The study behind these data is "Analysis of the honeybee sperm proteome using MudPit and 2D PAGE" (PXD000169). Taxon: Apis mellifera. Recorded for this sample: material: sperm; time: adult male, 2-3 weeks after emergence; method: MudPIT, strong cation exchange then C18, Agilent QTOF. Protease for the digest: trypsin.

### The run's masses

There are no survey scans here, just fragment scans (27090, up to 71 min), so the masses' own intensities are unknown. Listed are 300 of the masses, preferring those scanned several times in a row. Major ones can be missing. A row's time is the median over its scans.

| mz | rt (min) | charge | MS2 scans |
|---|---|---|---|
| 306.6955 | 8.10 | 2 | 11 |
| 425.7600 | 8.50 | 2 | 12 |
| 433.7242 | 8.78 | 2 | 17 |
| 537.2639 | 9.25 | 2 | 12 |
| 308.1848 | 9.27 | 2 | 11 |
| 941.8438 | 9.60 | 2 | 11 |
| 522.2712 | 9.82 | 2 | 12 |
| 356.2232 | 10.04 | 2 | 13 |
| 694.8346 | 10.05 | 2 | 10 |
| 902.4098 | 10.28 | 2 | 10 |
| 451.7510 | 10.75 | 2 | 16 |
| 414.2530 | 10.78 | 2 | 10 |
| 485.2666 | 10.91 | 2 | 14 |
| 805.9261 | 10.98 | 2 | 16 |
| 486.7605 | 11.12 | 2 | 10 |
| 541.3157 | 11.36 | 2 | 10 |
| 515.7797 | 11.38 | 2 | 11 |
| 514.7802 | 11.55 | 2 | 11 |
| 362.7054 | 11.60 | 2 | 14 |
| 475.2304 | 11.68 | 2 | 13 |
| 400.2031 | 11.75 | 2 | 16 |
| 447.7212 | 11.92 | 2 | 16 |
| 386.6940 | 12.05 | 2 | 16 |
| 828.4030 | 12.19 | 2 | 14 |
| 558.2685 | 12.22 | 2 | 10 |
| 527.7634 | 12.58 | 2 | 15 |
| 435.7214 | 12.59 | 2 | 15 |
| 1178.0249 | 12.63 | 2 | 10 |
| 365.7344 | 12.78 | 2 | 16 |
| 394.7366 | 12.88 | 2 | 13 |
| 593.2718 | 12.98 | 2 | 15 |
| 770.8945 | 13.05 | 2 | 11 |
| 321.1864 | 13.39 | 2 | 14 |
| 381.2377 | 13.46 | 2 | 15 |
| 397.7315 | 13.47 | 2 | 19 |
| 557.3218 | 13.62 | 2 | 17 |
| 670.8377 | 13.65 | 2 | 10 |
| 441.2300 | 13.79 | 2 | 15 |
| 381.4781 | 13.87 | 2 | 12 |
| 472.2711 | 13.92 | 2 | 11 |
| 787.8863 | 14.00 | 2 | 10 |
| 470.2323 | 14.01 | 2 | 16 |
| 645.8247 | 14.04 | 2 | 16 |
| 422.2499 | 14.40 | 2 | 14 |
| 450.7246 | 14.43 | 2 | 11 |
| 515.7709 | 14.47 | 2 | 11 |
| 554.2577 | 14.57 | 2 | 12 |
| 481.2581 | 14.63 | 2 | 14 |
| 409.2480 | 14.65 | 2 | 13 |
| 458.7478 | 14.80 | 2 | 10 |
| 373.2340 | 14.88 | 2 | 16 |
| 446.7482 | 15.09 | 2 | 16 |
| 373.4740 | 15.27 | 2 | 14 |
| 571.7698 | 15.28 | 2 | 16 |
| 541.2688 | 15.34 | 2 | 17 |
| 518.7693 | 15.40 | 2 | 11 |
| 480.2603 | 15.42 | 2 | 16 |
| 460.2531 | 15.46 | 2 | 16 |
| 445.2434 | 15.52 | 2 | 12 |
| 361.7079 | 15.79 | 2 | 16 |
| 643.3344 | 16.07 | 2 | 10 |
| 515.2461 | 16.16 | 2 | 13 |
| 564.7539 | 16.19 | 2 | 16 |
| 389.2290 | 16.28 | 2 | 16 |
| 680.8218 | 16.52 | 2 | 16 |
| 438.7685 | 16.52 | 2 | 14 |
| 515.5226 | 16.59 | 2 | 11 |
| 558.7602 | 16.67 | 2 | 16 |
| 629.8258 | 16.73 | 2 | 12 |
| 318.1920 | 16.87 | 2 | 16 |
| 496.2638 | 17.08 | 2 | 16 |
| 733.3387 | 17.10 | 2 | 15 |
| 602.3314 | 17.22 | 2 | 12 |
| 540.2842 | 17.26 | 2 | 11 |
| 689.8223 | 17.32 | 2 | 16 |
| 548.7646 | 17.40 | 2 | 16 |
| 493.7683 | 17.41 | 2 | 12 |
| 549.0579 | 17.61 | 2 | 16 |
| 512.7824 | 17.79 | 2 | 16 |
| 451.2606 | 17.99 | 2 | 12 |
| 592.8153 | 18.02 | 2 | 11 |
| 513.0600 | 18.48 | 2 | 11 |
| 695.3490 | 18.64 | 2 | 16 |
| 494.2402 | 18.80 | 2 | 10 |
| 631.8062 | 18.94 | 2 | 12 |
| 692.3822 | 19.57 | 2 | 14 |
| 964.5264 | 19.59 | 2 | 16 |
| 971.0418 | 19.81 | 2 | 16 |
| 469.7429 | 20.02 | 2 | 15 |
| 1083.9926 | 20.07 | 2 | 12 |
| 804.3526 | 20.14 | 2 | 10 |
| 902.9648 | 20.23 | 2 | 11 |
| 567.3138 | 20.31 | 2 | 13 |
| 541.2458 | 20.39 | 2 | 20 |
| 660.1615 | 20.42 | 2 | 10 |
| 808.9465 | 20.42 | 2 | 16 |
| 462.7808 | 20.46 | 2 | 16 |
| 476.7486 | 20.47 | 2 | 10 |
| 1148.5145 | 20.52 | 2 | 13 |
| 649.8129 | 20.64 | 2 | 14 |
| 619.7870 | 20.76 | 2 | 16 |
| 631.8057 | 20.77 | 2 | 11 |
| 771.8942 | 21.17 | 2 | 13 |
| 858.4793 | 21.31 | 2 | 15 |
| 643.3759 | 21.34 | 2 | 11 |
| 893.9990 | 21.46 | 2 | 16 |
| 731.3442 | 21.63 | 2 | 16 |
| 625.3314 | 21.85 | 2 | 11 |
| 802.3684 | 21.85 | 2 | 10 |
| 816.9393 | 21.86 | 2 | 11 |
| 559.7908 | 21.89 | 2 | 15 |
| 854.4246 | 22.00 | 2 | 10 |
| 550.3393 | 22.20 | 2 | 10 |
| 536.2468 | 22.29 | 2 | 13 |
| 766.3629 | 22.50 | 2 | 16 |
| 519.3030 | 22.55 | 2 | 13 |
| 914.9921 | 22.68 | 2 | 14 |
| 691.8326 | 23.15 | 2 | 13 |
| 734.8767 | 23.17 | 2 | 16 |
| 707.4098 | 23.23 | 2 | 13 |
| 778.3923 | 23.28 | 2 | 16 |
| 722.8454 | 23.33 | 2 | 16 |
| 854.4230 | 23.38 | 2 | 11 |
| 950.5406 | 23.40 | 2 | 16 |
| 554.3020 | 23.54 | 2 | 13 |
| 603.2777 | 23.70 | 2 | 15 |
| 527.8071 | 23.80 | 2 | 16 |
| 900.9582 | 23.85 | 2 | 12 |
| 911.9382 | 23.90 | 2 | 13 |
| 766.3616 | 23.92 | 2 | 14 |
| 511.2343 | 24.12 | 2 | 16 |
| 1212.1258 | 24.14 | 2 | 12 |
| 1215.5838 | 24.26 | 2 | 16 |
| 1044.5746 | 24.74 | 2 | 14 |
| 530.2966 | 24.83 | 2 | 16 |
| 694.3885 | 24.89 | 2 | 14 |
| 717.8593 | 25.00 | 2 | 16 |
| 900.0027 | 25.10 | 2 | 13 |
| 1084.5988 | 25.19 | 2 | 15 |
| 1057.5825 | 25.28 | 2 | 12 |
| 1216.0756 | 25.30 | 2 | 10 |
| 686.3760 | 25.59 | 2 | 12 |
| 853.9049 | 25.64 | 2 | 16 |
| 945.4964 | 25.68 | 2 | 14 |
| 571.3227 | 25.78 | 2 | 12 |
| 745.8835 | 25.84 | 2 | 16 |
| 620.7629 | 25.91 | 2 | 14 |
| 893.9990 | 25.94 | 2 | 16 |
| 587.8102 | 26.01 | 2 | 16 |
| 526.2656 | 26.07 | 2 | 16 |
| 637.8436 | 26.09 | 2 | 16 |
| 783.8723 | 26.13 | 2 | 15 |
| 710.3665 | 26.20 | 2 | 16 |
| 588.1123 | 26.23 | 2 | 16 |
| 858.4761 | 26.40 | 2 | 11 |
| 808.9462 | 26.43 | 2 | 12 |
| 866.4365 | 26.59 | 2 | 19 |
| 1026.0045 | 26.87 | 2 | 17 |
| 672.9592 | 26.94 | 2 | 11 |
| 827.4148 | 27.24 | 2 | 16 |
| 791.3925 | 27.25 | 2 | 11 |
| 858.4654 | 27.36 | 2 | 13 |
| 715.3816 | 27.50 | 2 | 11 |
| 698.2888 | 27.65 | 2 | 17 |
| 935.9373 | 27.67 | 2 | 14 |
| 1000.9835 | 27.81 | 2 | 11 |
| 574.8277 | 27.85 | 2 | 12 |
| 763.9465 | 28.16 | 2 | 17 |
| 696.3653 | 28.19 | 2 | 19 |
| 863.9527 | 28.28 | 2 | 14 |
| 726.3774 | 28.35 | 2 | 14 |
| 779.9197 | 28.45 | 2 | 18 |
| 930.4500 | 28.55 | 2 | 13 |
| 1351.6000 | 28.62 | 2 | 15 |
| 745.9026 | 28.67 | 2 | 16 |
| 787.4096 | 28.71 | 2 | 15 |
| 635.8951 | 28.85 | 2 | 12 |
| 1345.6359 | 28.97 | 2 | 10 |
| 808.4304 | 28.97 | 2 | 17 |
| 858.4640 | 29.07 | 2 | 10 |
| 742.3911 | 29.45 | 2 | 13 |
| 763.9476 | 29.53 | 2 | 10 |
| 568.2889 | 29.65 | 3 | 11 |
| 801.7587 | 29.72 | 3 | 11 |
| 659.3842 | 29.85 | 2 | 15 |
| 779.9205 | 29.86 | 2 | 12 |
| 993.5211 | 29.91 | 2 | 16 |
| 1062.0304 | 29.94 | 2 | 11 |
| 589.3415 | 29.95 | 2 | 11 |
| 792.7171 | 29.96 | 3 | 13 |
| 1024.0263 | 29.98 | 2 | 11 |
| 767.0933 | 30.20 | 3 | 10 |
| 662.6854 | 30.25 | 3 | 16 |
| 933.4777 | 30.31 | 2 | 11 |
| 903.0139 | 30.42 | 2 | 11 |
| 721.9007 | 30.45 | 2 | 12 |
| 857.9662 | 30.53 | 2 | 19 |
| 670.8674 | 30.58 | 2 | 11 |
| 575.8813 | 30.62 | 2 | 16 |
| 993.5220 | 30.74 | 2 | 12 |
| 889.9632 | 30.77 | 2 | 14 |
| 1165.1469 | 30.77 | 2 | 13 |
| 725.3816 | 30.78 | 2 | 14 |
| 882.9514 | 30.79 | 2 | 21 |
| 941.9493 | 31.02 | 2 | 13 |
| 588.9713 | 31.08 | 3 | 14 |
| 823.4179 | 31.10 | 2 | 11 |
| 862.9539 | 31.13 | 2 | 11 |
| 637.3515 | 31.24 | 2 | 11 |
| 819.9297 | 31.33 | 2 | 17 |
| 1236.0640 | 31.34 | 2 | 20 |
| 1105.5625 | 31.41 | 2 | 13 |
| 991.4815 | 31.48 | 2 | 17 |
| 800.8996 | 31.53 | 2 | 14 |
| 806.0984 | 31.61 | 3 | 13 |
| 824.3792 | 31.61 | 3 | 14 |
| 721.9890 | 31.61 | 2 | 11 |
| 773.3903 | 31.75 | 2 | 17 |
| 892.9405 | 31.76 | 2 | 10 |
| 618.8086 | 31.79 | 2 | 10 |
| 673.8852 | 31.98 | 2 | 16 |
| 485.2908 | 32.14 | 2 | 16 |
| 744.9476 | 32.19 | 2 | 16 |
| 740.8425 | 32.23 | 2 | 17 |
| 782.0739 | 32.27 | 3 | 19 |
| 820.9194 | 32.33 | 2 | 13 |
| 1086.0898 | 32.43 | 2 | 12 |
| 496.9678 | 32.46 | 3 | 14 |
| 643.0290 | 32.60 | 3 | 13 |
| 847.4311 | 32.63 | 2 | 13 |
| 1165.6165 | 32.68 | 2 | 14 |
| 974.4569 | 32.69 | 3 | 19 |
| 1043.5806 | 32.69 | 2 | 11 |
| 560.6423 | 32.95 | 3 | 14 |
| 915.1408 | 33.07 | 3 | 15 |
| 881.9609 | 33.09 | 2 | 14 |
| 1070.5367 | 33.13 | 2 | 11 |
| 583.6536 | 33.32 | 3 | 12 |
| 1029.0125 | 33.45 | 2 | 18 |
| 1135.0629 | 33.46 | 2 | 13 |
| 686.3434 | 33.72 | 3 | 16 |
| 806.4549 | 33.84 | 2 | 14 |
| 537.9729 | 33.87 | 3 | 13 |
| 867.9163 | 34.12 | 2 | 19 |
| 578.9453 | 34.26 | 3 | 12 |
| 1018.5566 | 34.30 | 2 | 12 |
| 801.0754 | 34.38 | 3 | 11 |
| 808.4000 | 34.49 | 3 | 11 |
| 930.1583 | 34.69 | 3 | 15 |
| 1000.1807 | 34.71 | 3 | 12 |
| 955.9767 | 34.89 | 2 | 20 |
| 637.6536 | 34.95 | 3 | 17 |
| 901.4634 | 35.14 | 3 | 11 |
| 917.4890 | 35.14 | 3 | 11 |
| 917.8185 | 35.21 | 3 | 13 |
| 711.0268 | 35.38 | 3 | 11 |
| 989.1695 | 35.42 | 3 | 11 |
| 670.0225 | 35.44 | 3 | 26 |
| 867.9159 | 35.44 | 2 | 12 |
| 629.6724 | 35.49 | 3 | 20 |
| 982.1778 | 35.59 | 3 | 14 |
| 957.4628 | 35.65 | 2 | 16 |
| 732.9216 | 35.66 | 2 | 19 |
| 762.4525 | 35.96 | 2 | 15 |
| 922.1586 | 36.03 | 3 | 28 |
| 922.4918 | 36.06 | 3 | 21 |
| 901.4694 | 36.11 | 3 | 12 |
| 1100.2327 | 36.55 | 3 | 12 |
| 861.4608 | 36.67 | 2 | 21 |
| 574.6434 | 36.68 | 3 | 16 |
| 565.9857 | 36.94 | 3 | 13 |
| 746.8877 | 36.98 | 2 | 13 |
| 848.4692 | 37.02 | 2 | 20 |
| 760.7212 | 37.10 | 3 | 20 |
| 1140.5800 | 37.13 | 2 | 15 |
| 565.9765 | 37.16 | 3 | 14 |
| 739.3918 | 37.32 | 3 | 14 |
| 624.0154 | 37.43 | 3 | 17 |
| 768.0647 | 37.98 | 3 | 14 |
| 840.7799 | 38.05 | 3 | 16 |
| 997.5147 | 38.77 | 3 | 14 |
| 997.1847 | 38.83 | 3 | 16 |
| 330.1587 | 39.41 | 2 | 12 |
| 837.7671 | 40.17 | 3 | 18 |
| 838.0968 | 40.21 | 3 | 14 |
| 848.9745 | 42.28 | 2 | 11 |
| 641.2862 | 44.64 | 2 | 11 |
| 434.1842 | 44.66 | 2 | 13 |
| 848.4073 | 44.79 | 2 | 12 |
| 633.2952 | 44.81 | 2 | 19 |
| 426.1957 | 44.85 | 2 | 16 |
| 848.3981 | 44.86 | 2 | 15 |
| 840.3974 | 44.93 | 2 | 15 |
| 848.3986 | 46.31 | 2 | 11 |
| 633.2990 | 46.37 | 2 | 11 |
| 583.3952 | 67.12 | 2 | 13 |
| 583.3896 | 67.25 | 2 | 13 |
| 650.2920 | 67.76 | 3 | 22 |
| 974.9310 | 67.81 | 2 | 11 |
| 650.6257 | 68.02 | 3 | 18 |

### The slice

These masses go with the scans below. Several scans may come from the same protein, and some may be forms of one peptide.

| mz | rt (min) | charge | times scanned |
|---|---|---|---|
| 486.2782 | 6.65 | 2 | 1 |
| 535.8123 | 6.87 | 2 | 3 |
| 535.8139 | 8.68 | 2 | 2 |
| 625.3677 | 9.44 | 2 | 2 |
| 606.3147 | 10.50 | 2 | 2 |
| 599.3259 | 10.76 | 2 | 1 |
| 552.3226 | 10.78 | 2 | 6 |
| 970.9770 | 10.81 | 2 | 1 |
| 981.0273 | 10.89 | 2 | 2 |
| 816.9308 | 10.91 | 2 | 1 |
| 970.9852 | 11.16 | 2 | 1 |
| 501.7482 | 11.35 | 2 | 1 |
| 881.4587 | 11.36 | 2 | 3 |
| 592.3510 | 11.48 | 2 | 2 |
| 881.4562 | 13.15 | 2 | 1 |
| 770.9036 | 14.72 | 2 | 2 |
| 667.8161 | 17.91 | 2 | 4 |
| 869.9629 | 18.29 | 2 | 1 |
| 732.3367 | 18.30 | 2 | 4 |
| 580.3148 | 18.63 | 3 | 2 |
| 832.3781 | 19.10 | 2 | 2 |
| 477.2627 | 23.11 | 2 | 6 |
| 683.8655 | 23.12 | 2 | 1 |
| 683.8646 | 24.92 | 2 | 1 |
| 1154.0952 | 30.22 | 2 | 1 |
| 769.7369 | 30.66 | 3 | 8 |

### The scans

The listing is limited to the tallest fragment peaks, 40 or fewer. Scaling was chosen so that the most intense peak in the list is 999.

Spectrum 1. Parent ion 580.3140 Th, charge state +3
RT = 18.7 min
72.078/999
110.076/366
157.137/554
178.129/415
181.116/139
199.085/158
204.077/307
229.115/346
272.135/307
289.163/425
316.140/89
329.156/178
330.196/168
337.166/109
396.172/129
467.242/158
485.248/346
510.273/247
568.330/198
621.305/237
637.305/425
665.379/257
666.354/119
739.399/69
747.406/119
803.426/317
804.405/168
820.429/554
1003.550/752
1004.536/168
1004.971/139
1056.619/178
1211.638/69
Proposed peptide: VVESLHATVGSAIWNR, 90%
Source protein: MICOS complex subunit MIC60 (408548, A0A7M7LQI1)
Peak assignments: y2 = 289.163; y5 2+ = 330.196; y7 = 803.426; y9 = 1003.550; y11 = 1211.638; y15 2+ = 820.429; b6 = 665.379; y2-NH3 = 272.135; b5-H2O = 510.273; immonium V = 72.078

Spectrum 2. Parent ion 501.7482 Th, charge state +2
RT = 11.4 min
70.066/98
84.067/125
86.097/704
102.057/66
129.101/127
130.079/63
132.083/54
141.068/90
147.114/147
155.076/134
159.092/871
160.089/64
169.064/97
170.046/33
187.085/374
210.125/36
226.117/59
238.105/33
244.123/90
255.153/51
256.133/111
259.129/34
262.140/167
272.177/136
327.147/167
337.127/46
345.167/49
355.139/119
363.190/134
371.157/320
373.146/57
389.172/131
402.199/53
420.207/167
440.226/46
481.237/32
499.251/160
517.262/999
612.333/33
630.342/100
Proposed peptide: EGWIPGTDK, 99%
Source protein: MICOS complex subunit MIC60 (408548, A0A7M7LQI1)
Peak assignments: y1 = 147.114; y2 = 262.140; y3 = 363.190; y4 = 420.207; y5 = 517.262; y5 2+ = 259.129; y6 = 630.342; b3 = 373.146; y1-H2O = 129.101; y2-H2O = 244.123; y4-H2O = 402.199; y5-H2O = 499.251; y6-H2O = 612.333; b2-H2O = 169.064; b3-H2O = 355.139; a1 = 102.057; a3 = 345.167; internal PGT = 256.133; internal PGTD = 371.157; immonium P = 70.066; immonium L/I = 86.097; immonium W = 159.092

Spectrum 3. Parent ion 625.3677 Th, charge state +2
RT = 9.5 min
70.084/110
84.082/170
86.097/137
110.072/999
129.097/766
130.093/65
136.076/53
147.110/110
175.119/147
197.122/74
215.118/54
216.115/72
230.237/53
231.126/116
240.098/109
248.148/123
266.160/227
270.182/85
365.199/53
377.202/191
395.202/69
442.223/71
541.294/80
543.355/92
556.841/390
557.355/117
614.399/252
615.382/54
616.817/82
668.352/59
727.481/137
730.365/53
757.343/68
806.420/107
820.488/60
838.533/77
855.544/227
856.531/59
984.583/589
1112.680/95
Proposed peptide: HKEQLAVVIGR, 99%
Source protein: MICOS complex subunit MIC60 (408548, A0A7M7LQI1)
Peak assignments: y1 = 175.119; y5 = 543.355; y6 = 614.399; y7 = 727.481; y8 = 855.544; y9 = 984.583; y10 = 1112.680; y10 2+ = 556.841; b2 = 266.160; b3 = 395.202; y2-NH3 = 215.118; y8-NH3 = 838.533; b2-H2O = 248.148; b3-H2O = 377.202; internal AVV = 270.182; internal EQLA = 442.223; immonium K-NH3 = 84.082; immonium L/I = 86.097; immonium H = 110.072

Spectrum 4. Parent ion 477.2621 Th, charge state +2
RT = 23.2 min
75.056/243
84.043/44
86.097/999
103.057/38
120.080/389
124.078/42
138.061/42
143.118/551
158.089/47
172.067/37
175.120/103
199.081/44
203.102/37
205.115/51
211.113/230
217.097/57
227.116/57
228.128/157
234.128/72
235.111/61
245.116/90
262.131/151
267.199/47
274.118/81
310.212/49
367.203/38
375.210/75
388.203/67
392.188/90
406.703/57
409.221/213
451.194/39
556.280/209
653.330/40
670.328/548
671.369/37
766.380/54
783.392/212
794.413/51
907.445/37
Proposed peptide: unidentified

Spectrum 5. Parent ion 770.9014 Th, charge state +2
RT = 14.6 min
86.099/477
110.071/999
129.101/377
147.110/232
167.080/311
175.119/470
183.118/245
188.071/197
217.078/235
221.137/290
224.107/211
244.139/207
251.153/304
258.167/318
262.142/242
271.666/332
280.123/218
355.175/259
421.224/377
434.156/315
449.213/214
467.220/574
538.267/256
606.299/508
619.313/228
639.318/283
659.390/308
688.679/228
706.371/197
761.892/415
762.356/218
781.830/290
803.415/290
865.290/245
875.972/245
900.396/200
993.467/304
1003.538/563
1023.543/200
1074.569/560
Proposed peptide: ESLHATVGSAIWNR, 90%
Source protein: MICOS complex subunit MIC60 (408548, A0A7M7LQI1)
Peak assignments: y1 = 175.119; y7 = 803.415; y9 = 1003.538; y10 = 1074.569; y11 2+ = 606.299; y13 2+ = 706.371; b2 = 217.078; b4 = 467.220; b5 = 538.267; b6 = 639.318; b4-H2O = 449.213; precursor-H2O 2+ = 761.892; precursor-NH3 2+ = 762.356; internal LH = 251.153; immonium L/I = 86.099; immonium H = 110.071

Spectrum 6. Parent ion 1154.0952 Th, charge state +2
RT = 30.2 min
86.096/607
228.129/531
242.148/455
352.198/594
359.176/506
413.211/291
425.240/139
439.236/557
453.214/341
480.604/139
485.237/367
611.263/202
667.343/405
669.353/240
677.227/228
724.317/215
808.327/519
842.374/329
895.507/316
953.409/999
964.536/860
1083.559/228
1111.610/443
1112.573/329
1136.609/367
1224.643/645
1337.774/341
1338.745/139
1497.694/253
Proposed peptide: ENLNEELQILFPNINIHEK, 90%
Source protein: MICOS complex subunit MIC60 (408548, A0A7M7LQI1)
Peak assignments: y3 = 413.211; y8 = 964.536; y9 = 1111.610; y10 = 1224.643; y11 = 1337.774; b7 = 842.374; b9 = 1083.559; b4-H2O = 453.214; b8-NH3 = 953.409; internal LQ = 242.148; internal FPN = 359.176; internal PNIN = 439.236; immonium L/I = 86.096

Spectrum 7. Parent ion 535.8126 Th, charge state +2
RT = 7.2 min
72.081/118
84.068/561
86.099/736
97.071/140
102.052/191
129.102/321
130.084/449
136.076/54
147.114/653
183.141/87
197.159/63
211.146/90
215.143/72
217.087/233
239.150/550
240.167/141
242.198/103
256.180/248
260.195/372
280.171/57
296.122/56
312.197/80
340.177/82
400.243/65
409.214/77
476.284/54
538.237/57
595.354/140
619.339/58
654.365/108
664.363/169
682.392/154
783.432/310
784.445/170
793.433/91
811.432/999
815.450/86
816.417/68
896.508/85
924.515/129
Proposed peptide: VRPLESEIK, 99%
Source protein: MICOS complex subunit MIC60 (408548, A0A7M7LQI1)
Peak assignments: y1 = 147.114; y2 = 260.195; y4 = 476.284; y7 = 815.450; b2 = 256.180; b5 = 595.354; b6 = 682.392; b7 = 811.432; b8 = 924.515; y1-H2O = 129.102; y1-NH3 = 130.084; b2-NH3 = 239.150; b6-H2O = 664.363; b7-H2O = 793.433; a7 = 783.432; internal PL = 211.146; internal ES = 217.087; immonium V = 72.081; immonium L/I = 86.099; immonium E = 102.052; a7 isotope = 784.445

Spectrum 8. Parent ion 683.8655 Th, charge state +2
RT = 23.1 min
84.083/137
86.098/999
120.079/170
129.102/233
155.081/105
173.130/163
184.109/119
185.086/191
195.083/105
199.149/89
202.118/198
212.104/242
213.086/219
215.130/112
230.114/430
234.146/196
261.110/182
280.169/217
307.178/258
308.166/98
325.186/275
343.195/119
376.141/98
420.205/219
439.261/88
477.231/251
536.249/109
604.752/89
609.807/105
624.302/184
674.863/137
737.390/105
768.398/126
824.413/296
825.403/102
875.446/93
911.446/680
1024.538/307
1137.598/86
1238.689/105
Proposed peptide: QTIISSLFGGESK, 99%
Source protein: MICOS complex subunit MIC60 (408548, A0A7M7LQI1)
Peak assignments: y2 = 234.146; y4 = 420.205; y5 = 477.231; y6 = 624.302; y7 = 737.390; y8 = 824.413; y9 = 911.446; y10 = 1024.538; y11 = 1137.598; y12 = 1238.689; b2 = 230.114; b3 = 343.195; y1-H2O = 129.102; b2-H2O = 212.104; b2-NH3 = 213.086; b3-H2O = 325.186; b4-NH3 = 439.261; a2 = 202.118; precursor-H2O 2+ = 674.863; immonium K-NH3 = 84.083; immonium L/I = 86.098; immonium F = 120.079; y8 isotope = 825.403

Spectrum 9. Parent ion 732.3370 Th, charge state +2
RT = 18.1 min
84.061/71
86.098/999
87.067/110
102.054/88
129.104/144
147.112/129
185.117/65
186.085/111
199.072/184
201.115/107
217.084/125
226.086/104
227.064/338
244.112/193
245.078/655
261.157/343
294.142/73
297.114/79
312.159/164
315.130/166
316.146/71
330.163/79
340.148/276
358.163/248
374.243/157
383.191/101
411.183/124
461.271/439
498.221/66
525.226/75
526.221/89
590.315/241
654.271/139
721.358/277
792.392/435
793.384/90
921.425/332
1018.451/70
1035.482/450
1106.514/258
Proposed peptide: EDLANEAMESLNK, 99%
Source protein: MICOS complex subunit MIC60 (408548, A0A7M7LQI1)
Peak assignments: y1 = 147.112; y2 = 261.157; y3 = 374.243; y4 = 461.271; y5 = 590.315; y6 = 721.358; y7 = 792.392; y8 = 921.425; y9 = 1035.482; y10 = 1106.514; b2 = 245.078; b3 = 358.163; y1-H2O = 129.104; y9-NH3 = 1018.451; b2-H2O = 227.064; b3-H2O = 340.148; b4-H2O = 411.183; b5-H2O = 525.226; b5-NH3 = 526.221; b6-H2O = 654.271; a1 = 102.054; a2 = 217.084; a3 = 330.163; internal AN = 186.085; internal ANE = 315.130; immonium L/I = 86.098; y7 isotope = 793.384

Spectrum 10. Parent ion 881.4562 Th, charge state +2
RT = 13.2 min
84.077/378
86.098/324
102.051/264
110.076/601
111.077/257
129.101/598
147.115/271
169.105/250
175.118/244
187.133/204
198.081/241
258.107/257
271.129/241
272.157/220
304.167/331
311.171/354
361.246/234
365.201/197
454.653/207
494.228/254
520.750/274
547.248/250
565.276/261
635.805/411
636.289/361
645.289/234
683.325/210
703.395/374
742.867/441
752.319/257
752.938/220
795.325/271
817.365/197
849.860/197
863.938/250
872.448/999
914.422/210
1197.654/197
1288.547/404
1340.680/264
Proposed peptide: EQVHADHLQETITLK, 99%
Source protein: MICOS complex subunit MIC60 (408548, A0A7M7LQI1)
Peak assignments: y1 = 147.115; y3 = 361.246; y10 = 1197.654; y12 2+ = 703.395; y13 2+ = 752.938; b2 = 258.107; b4 = 494.228; b5 = 565.276; b7 = 817.365; b11 = 1288.547; y1-H2O = 129.101; b5-H2O = 547.248; b9-H2O 2+ = 520.750; b11-H2O 2+ = 635.805; b11-NH3 2+ = 636.289; b13-H2O 2+ = 742.867; a1 = 102.051; precursor-H2O 2+ = 872.448; internal QVH = 365.201; immonium L/I = 86.098

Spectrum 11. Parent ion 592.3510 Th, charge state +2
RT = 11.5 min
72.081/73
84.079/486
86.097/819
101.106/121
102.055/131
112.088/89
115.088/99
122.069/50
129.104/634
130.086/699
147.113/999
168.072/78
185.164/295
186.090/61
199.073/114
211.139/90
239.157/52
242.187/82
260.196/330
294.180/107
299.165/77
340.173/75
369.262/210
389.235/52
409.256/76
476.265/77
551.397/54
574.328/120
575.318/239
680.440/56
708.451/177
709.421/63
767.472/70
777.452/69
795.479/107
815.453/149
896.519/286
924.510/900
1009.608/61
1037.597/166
Against scan 7, the neutral mass is about 113.08 Da heavier. The peaks in common include that scan's y1, y2 and y7. Moved by the same mass: that scan's b2 to 369.262 (b3 here), b6 to 795.479 (b7 here), b7 to 924.510 (b8 here), b8 to 1037.597 (b9 here).
Proposed peptide: IVRPLESEIK, 99%
Source protein: MICOS complex subunit MIC60 (408548, A0A7M7LQI1)
Peak assignments: y1 = 147.113; y2 = 260.196; y3 = 389.235; y4 = 476.265; y7 = 815.453; b3 = 369.262; b6 = 708.451; b7 = 795.479; b8 = 924.510; b9 = 1037.597; y1-H2O = 129.104; y1-NH3 = 130.086; y2-H2O = 242.187; b7-H2O = 777.452; a2 = 185.164; a6 = 680.440; a7 = 767.472; a8 = 896.519; a9 = 1009.608; immonium V = 72.081; immonium K-NH3 = 84.079; immonium L/I = 86.097; immonium K = 101.106; immonium E = 102.055; immonium R-NH3 = 112.088

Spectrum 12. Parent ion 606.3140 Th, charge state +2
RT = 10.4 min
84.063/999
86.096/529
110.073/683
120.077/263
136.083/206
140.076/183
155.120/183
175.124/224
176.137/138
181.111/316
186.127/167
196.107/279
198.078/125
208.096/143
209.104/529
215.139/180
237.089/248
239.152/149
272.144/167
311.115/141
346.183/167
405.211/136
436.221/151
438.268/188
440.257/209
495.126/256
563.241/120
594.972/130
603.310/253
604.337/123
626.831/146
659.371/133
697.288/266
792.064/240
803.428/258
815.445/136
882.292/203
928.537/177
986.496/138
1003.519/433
Relative to scan 5, the neutral mass is about 329.17 Da lighter. The peaks in common include scan 5's y1, y7 and y9.
Proposed peptide: HATVGSAIWNR, 80%
Source protein: MICOS complex subunit MIC60 (408548, A0A7M7LQI1), if the peptide is right
Peak assignments: y1 = 175.124; y5 = 659.371; y7 = 803.428; y9 = 1003.519; b2 = 209.104; y2-NH3 = 272.144; y9-NH3 = 986.496; a2 = 181.111; immonium L/I = 86.096; immonium H = 110.073

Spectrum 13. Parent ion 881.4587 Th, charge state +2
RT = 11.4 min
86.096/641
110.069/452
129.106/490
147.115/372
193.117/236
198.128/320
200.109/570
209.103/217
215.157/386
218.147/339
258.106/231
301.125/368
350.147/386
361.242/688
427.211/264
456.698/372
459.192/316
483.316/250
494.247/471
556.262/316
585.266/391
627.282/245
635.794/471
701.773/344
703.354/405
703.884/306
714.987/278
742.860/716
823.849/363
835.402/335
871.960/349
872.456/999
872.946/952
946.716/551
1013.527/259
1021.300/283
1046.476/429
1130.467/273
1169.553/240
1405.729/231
Same precursor as scan 10, but 2 min earlier. Recurring here: scan 10's b2, y1 and y3.
Proposed peptide: EQVHADHLQETITLK, 65%
Source protein: MICOS complex subunit MIC60 (408548, A0A7M7LQI1), if the peptide is right
Peak assignments: y1 = 147.115; y3 = 361.242; y12 = 1405.729; y12 2+ = 703.354; b2 = 258.106; b4 = 494.247; b10-H2O = 1169.553; b10-H2O 2+ = 585.266; b11-H2O 2+ = 635.794; b13-H2O 2+ = 742.860; precursor-H2O 2+ = 872.456; precursor-NH3 2+ = 872.946; internal HA = 209.103; immonium L/I = 86.096; immonium H = 110.069

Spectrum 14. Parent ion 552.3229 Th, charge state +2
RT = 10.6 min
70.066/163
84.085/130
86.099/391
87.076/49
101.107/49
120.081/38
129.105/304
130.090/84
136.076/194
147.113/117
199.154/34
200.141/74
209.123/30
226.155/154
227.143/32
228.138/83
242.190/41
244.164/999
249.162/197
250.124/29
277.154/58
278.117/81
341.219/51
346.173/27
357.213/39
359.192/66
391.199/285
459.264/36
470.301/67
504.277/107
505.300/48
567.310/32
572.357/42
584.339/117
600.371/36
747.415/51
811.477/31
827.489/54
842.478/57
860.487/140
Proposed peptide: IYNLIKDPK, 99%
Source protein: MICOS complex subunit MIC60 (408548, A0A7M7LQI1)
Peak assignments: y1 = 147.113; y2 = 244.164; y3 = 359.192; y5 = 600.371; y7 = 827.489; b2 = 277.154; b3 = 391.199; b4 = 504.277; b7 = 860.487; y1-H2O = 129.105; y2-H2O = 226.155; b7-H2O = 842.478; a2 = 249.162; internal NL-CO = 200.141; internal NL = 228.138; internal IK = 242.190; internal YN = 278.117; internal NLI = 341.219; internal IKD = 357.213; internal LIKD = 470.301; immonium P = 70.066; immonium K = 101.107; immonium Y = 136.076

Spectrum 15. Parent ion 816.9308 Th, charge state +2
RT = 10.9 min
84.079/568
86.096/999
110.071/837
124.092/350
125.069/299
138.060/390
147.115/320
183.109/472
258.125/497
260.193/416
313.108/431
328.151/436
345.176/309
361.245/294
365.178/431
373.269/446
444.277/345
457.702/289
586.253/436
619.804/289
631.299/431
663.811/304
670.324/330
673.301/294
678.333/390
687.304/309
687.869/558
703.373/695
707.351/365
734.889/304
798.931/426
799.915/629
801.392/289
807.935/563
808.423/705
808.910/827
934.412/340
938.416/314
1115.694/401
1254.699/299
Proposed peptide: QVHADHLQETITLK, 75%
Source protein: MICOS complex subunit MIC60 (408548, A0A7M7LQI1), if the peptide is right
Peak assignments: y1 = 147.115; y2 = 260.193; y3 = 361.245; y12 2+ = 703.373; b7 = 801.392; b6-H2O = 670.324; b12-H2O 2+ = 678.333; b13-H2O 2+ = 734.889; precursor-H2O 2+ = 807.935; precursor-NH3 2+ = 808.423; immonium K-NH3 = 84.079; immonium L/I = 86.096; immonium H = 110.071

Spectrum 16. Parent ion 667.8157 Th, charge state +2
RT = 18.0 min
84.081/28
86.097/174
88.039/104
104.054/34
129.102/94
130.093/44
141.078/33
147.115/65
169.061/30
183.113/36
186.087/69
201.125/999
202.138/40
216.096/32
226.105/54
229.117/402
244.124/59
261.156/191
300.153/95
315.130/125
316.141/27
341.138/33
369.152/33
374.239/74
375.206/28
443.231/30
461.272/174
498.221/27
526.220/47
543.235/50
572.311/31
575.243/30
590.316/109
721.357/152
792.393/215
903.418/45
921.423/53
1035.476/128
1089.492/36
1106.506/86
Compared with scan 9, this peptide measures about 129.04 Da lighter. The peaks in common include scan 9's y3, y4, y5, y6, y7, y8, y9 and y10. Shifted by that mass: that scan's b3 to 229.117 (b2 here).
Proposed peptide: DLANEAMESLNK, 99%
Source protein: MICOS complex subunit MIC60 (408548, A0A7M7LQI1)
Peak assignments: y1 = 147.115; y2 = 261.156; y3 = 374.239; y4 = 461.272; y5 = 590.316; y6 = 721.357; y7 = 792.393; y8 = 921.423; y9 = 1035.476; y10 = 1106.506; b2 = 229.117; b3 = 300.153; b5 = 543.235; y1-H2O = 129.102; y2-NH3 = 244.124; y5-H2O = 572.311; y8-H2O = 903.418; y10-NH3 = 1089.492; b5-NH3 = 526.220; a1 = 88.039; a2 = 201.125; internal AN = 186.087; internal ANE = 315.130; immonium K-NH3 = 84.081; immonium L/I = 86.097; immonium M = 104.054

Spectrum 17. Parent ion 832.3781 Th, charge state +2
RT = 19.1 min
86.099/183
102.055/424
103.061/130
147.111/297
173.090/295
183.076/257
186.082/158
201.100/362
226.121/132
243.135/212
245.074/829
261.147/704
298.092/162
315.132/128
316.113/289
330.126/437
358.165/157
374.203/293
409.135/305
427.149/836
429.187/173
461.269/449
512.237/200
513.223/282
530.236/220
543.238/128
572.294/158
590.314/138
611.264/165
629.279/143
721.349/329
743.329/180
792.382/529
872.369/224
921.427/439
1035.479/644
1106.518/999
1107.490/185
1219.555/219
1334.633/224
Against scan 9, the neutral mass is about 200.08 Da heavier. Shared peaks include scan 9's y1, y4, y5, y6, y7, y8, y9 and y10.
Proposed peptide: EAEDLANEAMESLNK, 99%
Source protein: MICOS complex subunit MIC60 (408548, A0A7M7LQI1)
Peak assignments: y1 = 147.111; y2 = 261.147; y4 = 461.269; y5 = 590.314; y6 = 721.349; y7 = 792.382; y8 = 921.427; y9 = 1035.479; y10 = 1106.518; y11 = 1219.555; y12 = 1334.633; b3 = 330.126; b6 = 629.279; b7 = 743.329; b8 = 872.369; y5-H2O = 572.294; b2-H2O = 183.076; b4-H2O = 427.149; b6-H2O = 611.264; a1 = 102.055; a2 = 173.090; internal AN = 186.082; internal ED = 245.074; internal ANE = 315.132; internal AED = 316.113; immonium L/I = 86.099

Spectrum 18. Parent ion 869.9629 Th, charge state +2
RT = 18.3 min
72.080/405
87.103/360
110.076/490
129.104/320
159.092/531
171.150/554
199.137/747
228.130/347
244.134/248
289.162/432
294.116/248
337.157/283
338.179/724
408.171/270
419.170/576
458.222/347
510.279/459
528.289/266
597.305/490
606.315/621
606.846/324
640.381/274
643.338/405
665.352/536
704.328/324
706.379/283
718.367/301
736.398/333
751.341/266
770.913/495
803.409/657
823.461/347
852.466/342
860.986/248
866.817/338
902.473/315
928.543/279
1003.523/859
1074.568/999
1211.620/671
Same neutral mass as scan 1, in a different charge state and at about the same time. Recurring here: that scan's y2, y7 and y11.
Proposed peptide: VVESLHATVGSAIWNR, 99%
Source protein: MICOS complex subunit MIC60 (408548, A0A7M7LQI1)
Peak assignments: y2 = 289.162; y7 = 803.409; y8 = 902.473; y9 = 1003.523; y10 = 1074.568; y11 = 1211.620; y11 2+ = 606.315; y13 2+ = 706.379; y14 2+ = 770.913; b2 = 199.137; b5 = 528.289; b6 = 665.352; b7 = 736.398; y3-NH3 = 458.222; y11-H2O 2+ = 597.305; b5-H2O = 510.279; b7-H2O = 718.367; a2 = 171.150; precursor-H2O 2+ = 860.986; internal SLH = 338.179; immonium V = 72.080; immonium W = 159.092

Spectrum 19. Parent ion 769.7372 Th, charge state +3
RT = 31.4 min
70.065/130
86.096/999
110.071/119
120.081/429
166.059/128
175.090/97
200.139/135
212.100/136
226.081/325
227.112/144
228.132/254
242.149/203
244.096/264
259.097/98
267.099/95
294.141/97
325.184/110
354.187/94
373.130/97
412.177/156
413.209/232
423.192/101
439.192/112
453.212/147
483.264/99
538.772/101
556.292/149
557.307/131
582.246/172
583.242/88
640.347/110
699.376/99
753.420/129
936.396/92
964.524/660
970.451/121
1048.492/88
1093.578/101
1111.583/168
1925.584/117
Proposed peptide: ENLNEELQILFPNINIHEK, 90%
Source protein: MICOS complex subunit MIC60 (408548, A0A7M7LQI1)
Peak assignments: y3 = 413.209; y5 = 640.347; y6 = 753.420; y8 = 964.524; y9 = 1111.583; y9 2+ = 556.292; b2 = 244.096; b8 = 970.451; y9-H2O = 1093.578; b2-H2O = 226.081; b4-H2O = 453.212; b5-H2O = 582.246; b5-NH3 = 583.242; internal NL-CO = 200.139; internal PN = 212.100; internal NL = 228.132; internal LQ = 242.149; internal EE = 259.097; internal PNI = 325.184; internal NEE = 373.130; immonium P = 70.065; immonium L/I = 86.096; immonium H = 110.071; immonium F = 120.081

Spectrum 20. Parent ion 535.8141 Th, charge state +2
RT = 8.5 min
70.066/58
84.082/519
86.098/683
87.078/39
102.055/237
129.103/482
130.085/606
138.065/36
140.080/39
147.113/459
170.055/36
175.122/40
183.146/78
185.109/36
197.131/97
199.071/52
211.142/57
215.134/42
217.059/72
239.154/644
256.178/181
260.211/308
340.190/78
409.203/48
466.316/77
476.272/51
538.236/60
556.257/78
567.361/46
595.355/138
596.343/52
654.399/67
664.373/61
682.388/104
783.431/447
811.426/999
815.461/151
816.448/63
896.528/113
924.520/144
Same precursor as scan 7. The peaks in common include scan 7's b2, b5, b6, b7, b8, y1, y4 and y7.
Proposed peptide: VRPLESEIK, 99%
Source protein: MICOS complex subunit MIC60 (408548, A0A7M7LQI1)
Peak assignments: y1 = 147.113; y4 = 476.272; y7 = 815.461; b2 = 256.178; b4 = 466.316; b5 = 595.355; b6 = 682.388; b7 = 811.426; b8 = 924.520; y1-H2O = 129.103; y1-NH3 = 130.085; b2-NH3 = 239.154; b6-H2O = 664.373; a5 = 567.361; a6 = 654.399; a7 = 783.431; a8 = 896.528; internal PL-CO = 183.146; internal PL = 211.142; internal PLE = 340.190; internal PLESE = 556.257; immonium P = 70.066; immonium K-NH3 = 84.082; immonium L/I = 86.098; immonium E = 102.055

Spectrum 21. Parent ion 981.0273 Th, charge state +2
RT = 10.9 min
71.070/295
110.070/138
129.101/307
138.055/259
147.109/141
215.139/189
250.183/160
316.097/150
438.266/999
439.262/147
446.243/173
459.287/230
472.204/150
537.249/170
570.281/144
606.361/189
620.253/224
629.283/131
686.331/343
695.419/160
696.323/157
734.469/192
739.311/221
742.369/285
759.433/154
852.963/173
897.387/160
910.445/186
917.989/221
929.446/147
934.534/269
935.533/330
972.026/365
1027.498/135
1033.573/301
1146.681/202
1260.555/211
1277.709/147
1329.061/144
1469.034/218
Proposed peptide: EKGEEIEIVAEKPAPPPK, 99%
Source protein: MICOS complex subunit MIC60 (408548, A0A7M7LQI1)
Peak assignments: y1 = 147.109; y4 = 438.266; y6 = 606.361; y7 = 734.469; y9 = 934.534; y10 = 1033.573; y11 = 1146.681; y14 2+ = 759.433; b6 = 686.331; b9 = 1027.498; y1-H2O = 129.101; b8-H2O = 910.445; precursor-H2O 2+ = 972.026; y4 isotope = 439.262

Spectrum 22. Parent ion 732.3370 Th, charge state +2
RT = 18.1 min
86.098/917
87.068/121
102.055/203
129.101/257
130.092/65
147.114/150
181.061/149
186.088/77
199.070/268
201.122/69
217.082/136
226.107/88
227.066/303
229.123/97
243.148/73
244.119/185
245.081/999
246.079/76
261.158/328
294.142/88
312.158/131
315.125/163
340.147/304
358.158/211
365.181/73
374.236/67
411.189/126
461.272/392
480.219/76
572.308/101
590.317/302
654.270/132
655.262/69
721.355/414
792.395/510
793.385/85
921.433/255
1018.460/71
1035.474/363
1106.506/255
The same precursor as scan 9 and at about the same time. Recurring here: that scan's y3, y4, y5, y6, y7, y8, y9 and y10.
Proposed peptide: EDLANEAMESLNK, 99%
Source protein: MICOS complex subunit MIC60 (408548, A0A7M7LQI1)
Peak assignments: y1 = 147.114; y2 = 261.158; y3 = 374.236; y4 = 461.272; y5 = 590.317; y6 = 721.355; y7 = 792.395; y8 = 921.433; y9 = 1035.474; y10 = 1106.506; b2 = 245.081; b3 = 358.158; y1-H2O = 129.101; y2-H2O = 243.148; y5-H2O = 572.308; y9-NH3 = 1018.460; b2-H2O = 227.066; b3-H2O = 340.147; b4-H2O = 411.189; b6-H2O = 654.270; b6-NH3 = 655.262; a1 = 102.055; a2 = 217.082; internal AN = 186.088; internal SL = 201.122; internal DL = 229.123; internal ANE = 315.125; immonium L/I = 86.098; b2 isotope = 246.079; y7 isotope = 793.385

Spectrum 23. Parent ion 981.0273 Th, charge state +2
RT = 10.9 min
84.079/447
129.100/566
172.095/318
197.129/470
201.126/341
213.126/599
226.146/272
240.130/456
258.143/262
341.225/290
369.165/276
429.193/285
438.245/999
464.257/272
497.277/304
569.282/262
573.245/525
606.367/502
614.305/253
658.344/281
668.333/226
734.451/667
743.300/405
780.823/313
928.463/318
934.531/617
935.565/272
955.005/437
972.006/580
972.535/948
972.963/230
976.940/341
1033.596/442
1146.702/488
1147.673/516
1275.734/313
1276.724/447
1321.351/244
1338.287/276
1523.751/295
Same precursor as scan 21 and at about the same time. The peaks in common include scan 21's y6, y7, y9, y10 and y11.
Proposed peptide: EKGEEIEIVAEKPAPPPK, 99%
Source protein: MICOS complex subunit MIC60 (408548, A0A7M7LQI1)
Peak assignments: y3 = 341.225; y6 = 606.367; y7 = 734.451; y9 = 934.531; y10 = 1033.596; y11 = 1146.702; y12 = 1275.734; b2 = 258.143; b5 = 573.245; b8 = 928.463; b11 2+ = 614.305; b14 = 1523.751; y1-H2O = 129.100; b2-H2O = 240.130; b6-H2O = 668.333; precursor-H2O 2+ = 972.006; precursor-NH3 2+ = 972.535; internal GEEI = 429.193; immonium K-NH3 = 84.079; y12 isotope = 1276.724

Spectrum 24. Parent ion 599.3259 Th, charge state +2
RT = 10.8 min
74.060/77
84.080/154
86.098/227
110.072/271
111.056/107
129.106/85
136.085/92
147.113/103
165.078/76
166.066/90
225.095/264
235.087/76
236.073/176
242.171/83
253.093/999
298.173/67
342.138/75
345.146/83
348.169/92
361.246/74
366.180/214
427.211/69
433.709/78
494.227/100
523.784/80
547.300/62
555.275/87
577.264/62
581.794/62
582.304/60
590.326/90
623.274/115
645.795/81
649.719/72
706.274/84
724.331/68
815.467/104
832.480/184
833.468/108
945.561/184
Proposed peptide: DHLQETITLK, 99%
Source protein: MICOS complex subunit MIC60 (408548, A0A7M7LQI1)
Peak assignments: y1 = 147.113; y3 = 361.246; y7 = 832.480; y8 = 945.561; b2 = 253.093; b3 = 366.180; b4 = 494.227; b5 = 623.274; b6 = 724.331; y7-NH3 = 815.467; b2-H2O = 235.087; b3-H2O = 348.169; a2 = 225.095; precursor-H2O 2+ = 590.326; immonium T = 74.060; immonium K-NH3 = 84.080; immonium L/I = 86.098; immonium H = 110.072

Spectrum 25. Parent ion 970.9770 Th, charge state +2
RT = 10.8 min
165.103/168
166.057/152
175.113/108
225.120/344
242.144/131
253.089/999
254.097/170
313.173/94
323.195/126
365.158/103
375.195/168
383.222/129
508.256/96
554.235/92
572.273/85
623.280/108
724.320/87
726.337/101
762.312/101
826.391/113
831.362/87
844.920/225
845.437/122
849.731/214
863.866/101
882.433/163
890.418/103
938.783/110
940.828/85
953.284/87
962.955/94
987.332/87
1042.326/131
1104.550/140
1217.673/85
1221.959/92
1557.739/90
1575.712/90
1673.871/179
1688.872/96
Compared with scan 24, this peptide measures about 743.30 Da heavier. Shared peaks include that scan's b2, b5 and b6. Moved by the same mass: that scan's y1 to 890.418 (y7 here), y3 to 1104.550 (y9 here), y8 to 1688.872 (y14 here).
Proposed peptide: DHLQETITLKEEEAER, 99%
Source protein: MICOS complex subunit MIC60 (408548, A0A7M7LQI1)
Peak assignments: y1 = 175.113; y3 = 375.195; y6 = 762.312; y7 = 890.418; y9 = 1104.550; y10 = 1217.673; y13 = 1575.712; y14 = 1688.872; y14 2+ = 844.920; b2 = 253.089; b5 = 623.280; b6 = 724.320; y13-H2O = 1557.739; b2 isotope = 254.097

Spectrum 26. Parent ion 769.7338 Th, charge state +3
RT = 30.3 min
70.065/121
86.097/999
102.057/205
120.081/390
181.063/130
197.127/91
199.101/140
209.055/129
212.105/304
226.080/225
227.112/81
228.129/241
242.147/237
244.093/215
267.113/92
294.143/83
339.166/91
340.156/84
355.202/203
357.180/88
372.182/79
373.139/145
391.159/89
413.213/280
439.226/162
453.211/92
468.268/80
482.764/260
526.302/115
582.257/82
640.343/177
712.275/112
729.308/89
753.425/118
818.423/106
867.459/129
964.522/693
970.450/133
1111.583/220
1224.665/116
Same neutral mass as scan 6, at another charge and at about the same time. Shared peaks include scan 6's y3, y8 and y10.
Proposed peptide: ENLNEELQILFPNINIHEK, 99%
Source protein: MICOS complex subunit MIC60 (408548, A0A7M7LQI1)
Peak assignments: y3 = 413.213; y4 = 526.302; y5 = 640.343; y6 = 753.425; y7 = 867.459; y8 = 964.522; y8 2+ = 482.764; y9 = 1111.583; y10 = 1224.665; b2 = 244.093; b3 = 357.180; b6 = 729.308; b8 = 970.450; b2-H2O = 226.080; b3-H2O = 339.166; b3-NH3 = 340.156; b4-H2O = 453.211; b5-H2O = 582.257; b6-NH3 = 712.275; a1 = 102.057; internal PN = 212.105; internal LQ = 242.147; internal HE = 267.113; internal EEL = 372.182; internal NEE = 373.139; internal PNIN = 439.226; immonium P = 70.065; immonium L/I = 86.097; immonium F = 120.081

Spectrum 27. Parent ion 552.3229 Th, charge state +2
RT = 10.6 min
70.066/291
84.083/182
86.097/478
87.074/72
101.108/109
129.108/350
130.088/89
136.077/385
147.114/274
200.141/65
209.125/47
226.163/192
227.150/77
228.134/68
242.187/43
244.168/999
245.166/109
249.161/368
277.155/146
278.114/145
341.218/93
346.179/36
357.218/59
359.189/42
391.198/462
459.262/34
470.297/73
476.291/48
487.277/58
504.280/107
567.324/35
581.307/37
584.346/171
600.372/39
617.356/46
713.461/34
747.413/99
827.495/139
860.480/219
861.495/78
The same precursor as scan 14 and at about the same time. Shared peaks include scan 14's b3, b4, b7, y1, y2, y3, y5 and y7.
Proposed peptide: IYNLIKDPK, 99%
Source protein: MICOS complex subunit MIC60 (408548, A0A7M7LQI1)
Peak assignments: y1 = 147.114; y2 = 244.168; y3 = 359.189; y4 = 487.277; y5 = 600.372; y6 = 713.461; y6 2+ = 357.218; y7 = 827.495; b2 = 277.155; b3 = 391.198; b4 = 504.280; b5 = 617.356; b7 = 860.480; y1-NH3 = 130.088; a2 = 249.161; a4 = 476.291; internal NL-CO = 200.141; internal NL = 228.134; internal IK = 242.187; internal YN = 278.114; internal NLI = 341.218; internal LIKD = 470.297; immonium P = 70.066; immonium K-NH3 = 84.083; immonium L/I = 86.097; immonium K = 101.108; immonium Y = 136.077; b7 isotope = 861.495

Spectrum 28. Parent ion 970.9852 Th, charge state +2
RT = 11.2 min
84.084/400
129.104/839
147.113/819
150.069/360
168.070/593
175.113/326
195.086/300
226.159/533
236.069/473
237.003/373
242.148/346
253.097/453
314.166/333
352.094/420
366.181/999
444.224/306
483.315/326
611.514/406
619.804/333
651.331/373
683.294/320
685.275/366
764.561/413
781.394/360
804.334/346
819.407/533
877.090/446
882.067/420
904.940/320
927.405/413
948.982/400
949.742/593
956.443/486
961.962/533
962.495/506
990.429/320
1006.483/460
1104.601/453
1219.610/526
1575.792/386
Compared with scan 24, the neutral mass is about 743.32 Da heavier. Recurring here: that scan's b2 and b3. Moved by the same mass: scan 24's y7 to 1575.792 (y13 here).
Proposed peptide: DHLQETITLKEEEAER, 75%
Source protein: MICOS complex subunit MIC60 (408548, A0A7M7LQI1), if the peptide is right
Peak assignments: y1 = 175.113; y13 = 1575.792; b2 = 253.097; b3 = 366.181; b14 2+ = 819.407; y11-NH3 2+ = 651.331; y15-NH3 2+ = 904.940; precursor-H2O 2+ = 961.962; precursor-NH3 2+ = 962.495; immonium K-NH3 = 84.084

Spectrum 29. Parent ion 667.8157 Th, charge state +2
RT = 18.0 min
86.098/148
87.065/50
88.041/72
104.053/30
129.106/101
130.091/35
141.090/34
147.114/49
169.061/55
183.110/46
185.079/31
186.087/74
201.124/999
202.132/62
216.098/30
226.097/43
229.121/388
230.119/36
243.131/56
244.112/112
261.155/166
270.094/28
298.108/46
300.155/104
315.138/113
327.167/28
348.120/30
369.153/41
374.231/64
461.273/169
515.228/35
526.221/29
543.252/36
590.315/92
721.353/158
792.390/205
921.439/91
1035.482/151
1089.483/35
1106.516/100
The same precursor as scan 16 and at about the same time. The peaks in common include that scan's y3, y4, y5, y6, y7, y8, y9 and y10.
Proposed peptide: DLANEAMESLNK, 99%
Source protein: MICOS complex subunit MIC60 (408548, A0A7M7LQI1)
Peak assignments: y1 = 147.114; y2 = 261.155; y3 = 374.231; y4 = 461.273; y5 = 590.315; y6 = 721.353; y7 = 792.390; y8 = 921.439; y9 = 1035.482; y10 = 1106.516; b2 = 229.121; b3 = 300.155; b5 = 543.252; y1-H2O = 129.106; y10-NH3 = 1089.483; b5-NH3 = 526.221; a1 = 88.041; a2 = 201.124; internal AN = 186.087; internal MES = 348.120; immonium L/I = 86.098; immonium M = 104.053

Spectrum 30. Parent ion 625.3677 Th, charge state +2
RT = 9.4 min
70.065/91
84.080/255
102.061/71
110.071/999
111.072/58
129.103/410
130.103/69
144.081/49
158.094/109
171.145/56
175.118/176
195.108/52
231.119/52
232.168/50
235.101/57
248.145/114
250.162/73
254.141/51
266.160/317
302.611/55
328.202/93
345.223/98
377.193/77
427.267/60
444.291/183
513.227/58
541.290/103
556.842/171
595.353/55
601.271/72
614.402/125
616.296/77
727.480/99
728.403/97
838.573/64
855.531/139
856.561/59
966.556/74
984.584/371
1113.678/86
The same precursor as scan 3 and at about the same time. Shared peaks include scan 3's b2, y1, y6, y7, y8, y9 and y10 2+.
Proposed peptide: HKEQLAVVIGR, 99%
Source protein: MICOS complex subunit MIC60 (408548, A0A7M7LQI1)
Peak assignments: y1 = 175.118; y3 = 345.223; y4 = 444.291; y6 = 614.402; y7 = 727.480; y8 = 855.531; y9 = 984.584; y10 2+ = 556.842; b2 = 266.160; y1-NH3 = 158.094; y3-NH3 = 328.202; y4-NH3 = 427.267; b3-H2O = 377.193; immonium K-NH3 = 84.080; immonium H = 110.071; immonium H isotope = 111.072

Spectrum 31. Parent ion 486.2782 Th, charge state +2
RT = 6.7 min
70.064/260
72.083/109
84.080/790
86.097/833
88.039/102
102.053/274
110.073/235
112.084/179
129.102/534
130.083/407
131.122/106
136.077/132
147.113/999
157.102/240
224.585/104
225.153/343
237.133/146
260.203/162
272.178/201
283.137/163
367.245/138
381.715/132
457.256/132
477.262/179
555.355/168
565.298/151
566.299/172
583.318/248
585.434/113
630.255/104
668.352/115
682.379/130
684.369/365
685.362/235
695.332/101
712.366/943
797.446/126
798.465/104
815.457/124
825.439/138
Compared with scan 7, the neutral mass is about 99.07 Da lighter. The peaks in common include scan 7's y1 and y7. Moved by the same mass: scan 7's b6 to 583.318 (b5 here), b7 to 712.366 (b6 here), b8 to 825.439 (b7 here).
Proposed peptide: RPLESEIK, 99%
Source protein: MICOS complex subunit MIC60 (408548, A0A7M7LQI1)
Peak assignments: y1 = 147.113; y2 = 260.203; y7 = 815.457; b3 = 367.245; b5 = 583.318; b6 = 712.366; b7 = 825.439; y1-H2O = 129.102; y1-NH3 = 130.083; y7-H2O = 797.446; b2-NH3 = 237.133; b5-H2O = 565.298; b5-NH3 = 566.299; b6-NH3 = 695.332; a6 = 684.369; precursor-H2O 2+ = 477.262; immonium P = 70.064; immonium K-NH3 = 84.080; immonium L/I = 86.097; immonium E = 102.053; a6 isotope = 685.362

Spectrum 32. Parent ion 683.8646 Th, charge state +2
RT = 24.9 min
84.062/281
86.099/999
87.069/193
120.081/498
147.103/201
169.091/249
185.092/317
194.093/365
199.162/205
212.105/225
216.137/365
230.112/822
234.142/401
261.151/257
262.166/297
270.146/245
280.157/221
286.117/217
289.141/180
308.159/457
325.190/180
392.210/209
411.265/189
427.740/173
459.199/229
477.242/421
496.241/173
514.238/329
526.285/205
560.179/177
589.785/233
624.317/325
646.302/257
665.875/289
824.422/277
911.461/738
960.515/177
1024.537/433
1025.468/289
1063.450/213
The same precursor as scan 8, but 2 min later. The peaks in common include scan 8's b2, y2, y5, y6, y8, y9 and y10.
Proposed peptide: QTIISSLFGGESK, 99%
Source protein: MICOS complex subunit MIC60 (408548, A0A7M7LQI1)
Peak assignments: y2 = 234.142; y5 = 477.242; y6 = 624.317; y8 = 824.422; y9 = 911.461; y10 = 1024.537; b2 = 230.112; y2-H2O = 216.137; b2-H2O = 212.105; b3-H2O = 325.190; b5-NH3 = 526.285; immonium L/I = 86.099; immonium F = 120.081

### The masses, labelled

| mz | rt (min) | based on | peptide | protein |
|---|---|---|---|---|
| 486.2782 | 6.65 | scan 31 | RPLESEIK | MICOS complex subunit MIC60 (A0A7M7LQI1) |
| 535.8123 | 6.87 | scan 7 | VRPLESEIK | MICOS complex subunit MIC60 (A0A7M7LQI1) |
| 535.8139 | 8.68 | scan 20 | VRPLESEIK | MICOS complex subunit MIC60 (A0A7M7LQI1) |
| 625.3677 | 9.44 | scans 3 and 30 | HKEQLAVVIGR | MICOS complex subunit MIC60 (A0A7M7LQI1) |
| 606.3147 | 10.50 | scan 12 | HATVGSAIWNR (uncertain) | MICOS complex subunit MIC60 (A0A7M7LQI1), if the peptide is right |
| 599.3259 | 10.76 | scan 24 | DHLQETITLK | MICOS complex subunit MIC60 (A0A7M7LQI1) |
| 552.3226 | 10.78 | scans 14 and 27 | IYNLIKDPK | MICOS complex subunit MIC60 (A0A7M7LQI1) |
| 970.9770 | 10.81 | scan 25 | DHLQETITLKEEEAER | MICOS complex subunit MIC60 (A0A7M7LQI1) |
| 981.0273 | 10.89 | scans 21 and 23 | EKGEEIEIVAEKPAPPPK | MICOS complex subunit MIC60 (A0A7M7LQI1) |
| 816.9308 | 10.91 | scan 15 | QVHADHLQETITLK (uncertain) | MICOS complex subunit MIC60 (A0A7M7LQI1), if the peptide is right |
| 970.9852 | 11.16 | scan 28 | DHLQETITLKEEEAER (uncertain) | MICOS complex subunit MIC60 (A0A7M7LQI1), if the peptide is right |
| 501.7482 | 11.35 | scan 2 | EGWIPGTDK | MICOS complex subunit MIC60 (A0A7M7LQI1) |
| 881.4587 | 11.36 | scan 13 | EQVHADHLQETITLK (uncertain) | MICOS complex subunit MIC60 (A0A7M7LQI1), if the peptide is right |
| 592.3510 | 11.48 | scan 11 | IVRPLESEIK | MICOS complex subunit MIC60 (A0A7M7LQI1) |
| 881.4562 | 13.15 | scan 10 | EQVHADHLQETITLK | MICOS complex subunit MIC60 (A0A7M7LQI1) |
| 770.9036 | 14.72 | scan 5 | ESLHATVGSAIWNR | MICOS complex subunit MIC60 (A0A7M7LQI1) |
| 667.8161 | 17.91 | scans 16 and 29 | DLANEAMESLNK | MICOS complex subunit MIC60 (A0A7M7LQI1) |
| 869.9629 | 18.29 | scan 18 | VVESLHATVGSAIWNR | MICOS complex subunit MIC60 (A0A7M7LQI1) |
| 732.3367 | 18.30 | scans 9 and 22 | EDLANEAMESLNK | MICOS complex subunit MIC60 (A0A7M7LQI1) |
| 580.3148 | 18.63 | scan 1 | VVESLHATVGSAIWNR | MICOS complex subunit MIC60 (A0A7M7LQI1) |
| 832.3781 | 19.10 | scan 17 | EAEDLANEAMESLNK | MICOS complex subunit MIC60 (A0A7M7LQI1) |
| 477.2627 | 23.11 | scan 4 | unassigned | - |
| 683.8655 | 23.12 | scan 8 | QTIISSLFGGESK | MICOS complex subunit MIC60 (A0A7M7LQI1) |
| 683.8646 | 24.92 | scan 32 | QTIISSLFGGESK | MICOS complex subunit MIC60 (A0A7M7LQI1) |
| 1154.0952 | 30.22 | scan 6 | ENLNEELQILFPNINIHEK | MICOS complex subunit MIC60 (A0A7M7LQI1) |
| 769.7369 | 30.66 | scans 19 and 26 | ENLNEELQILFPNINIHEK | MICOS complex subunit MIC60 (A0A7M7LQI1) |

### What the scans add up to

- Scans 1, 2, 3, 5, 6, 7, 8, 9, 10, 11, 14, 16, 17, 18, 19, 20, 21, 22, 23, 24, 25, 26, 27, 29, 30, 31 and 32: 17 peptides of MICOS complex subunit MIC60 (408548, A0A7M7LQI1). These scans cover residues 108-116, 141-153, 198-215, 261-276, 290-313, 364-382, 478-498, 515-525 and 572-581 of its 854 residues. Scans 12, 13, 15 and 28 may belong here too.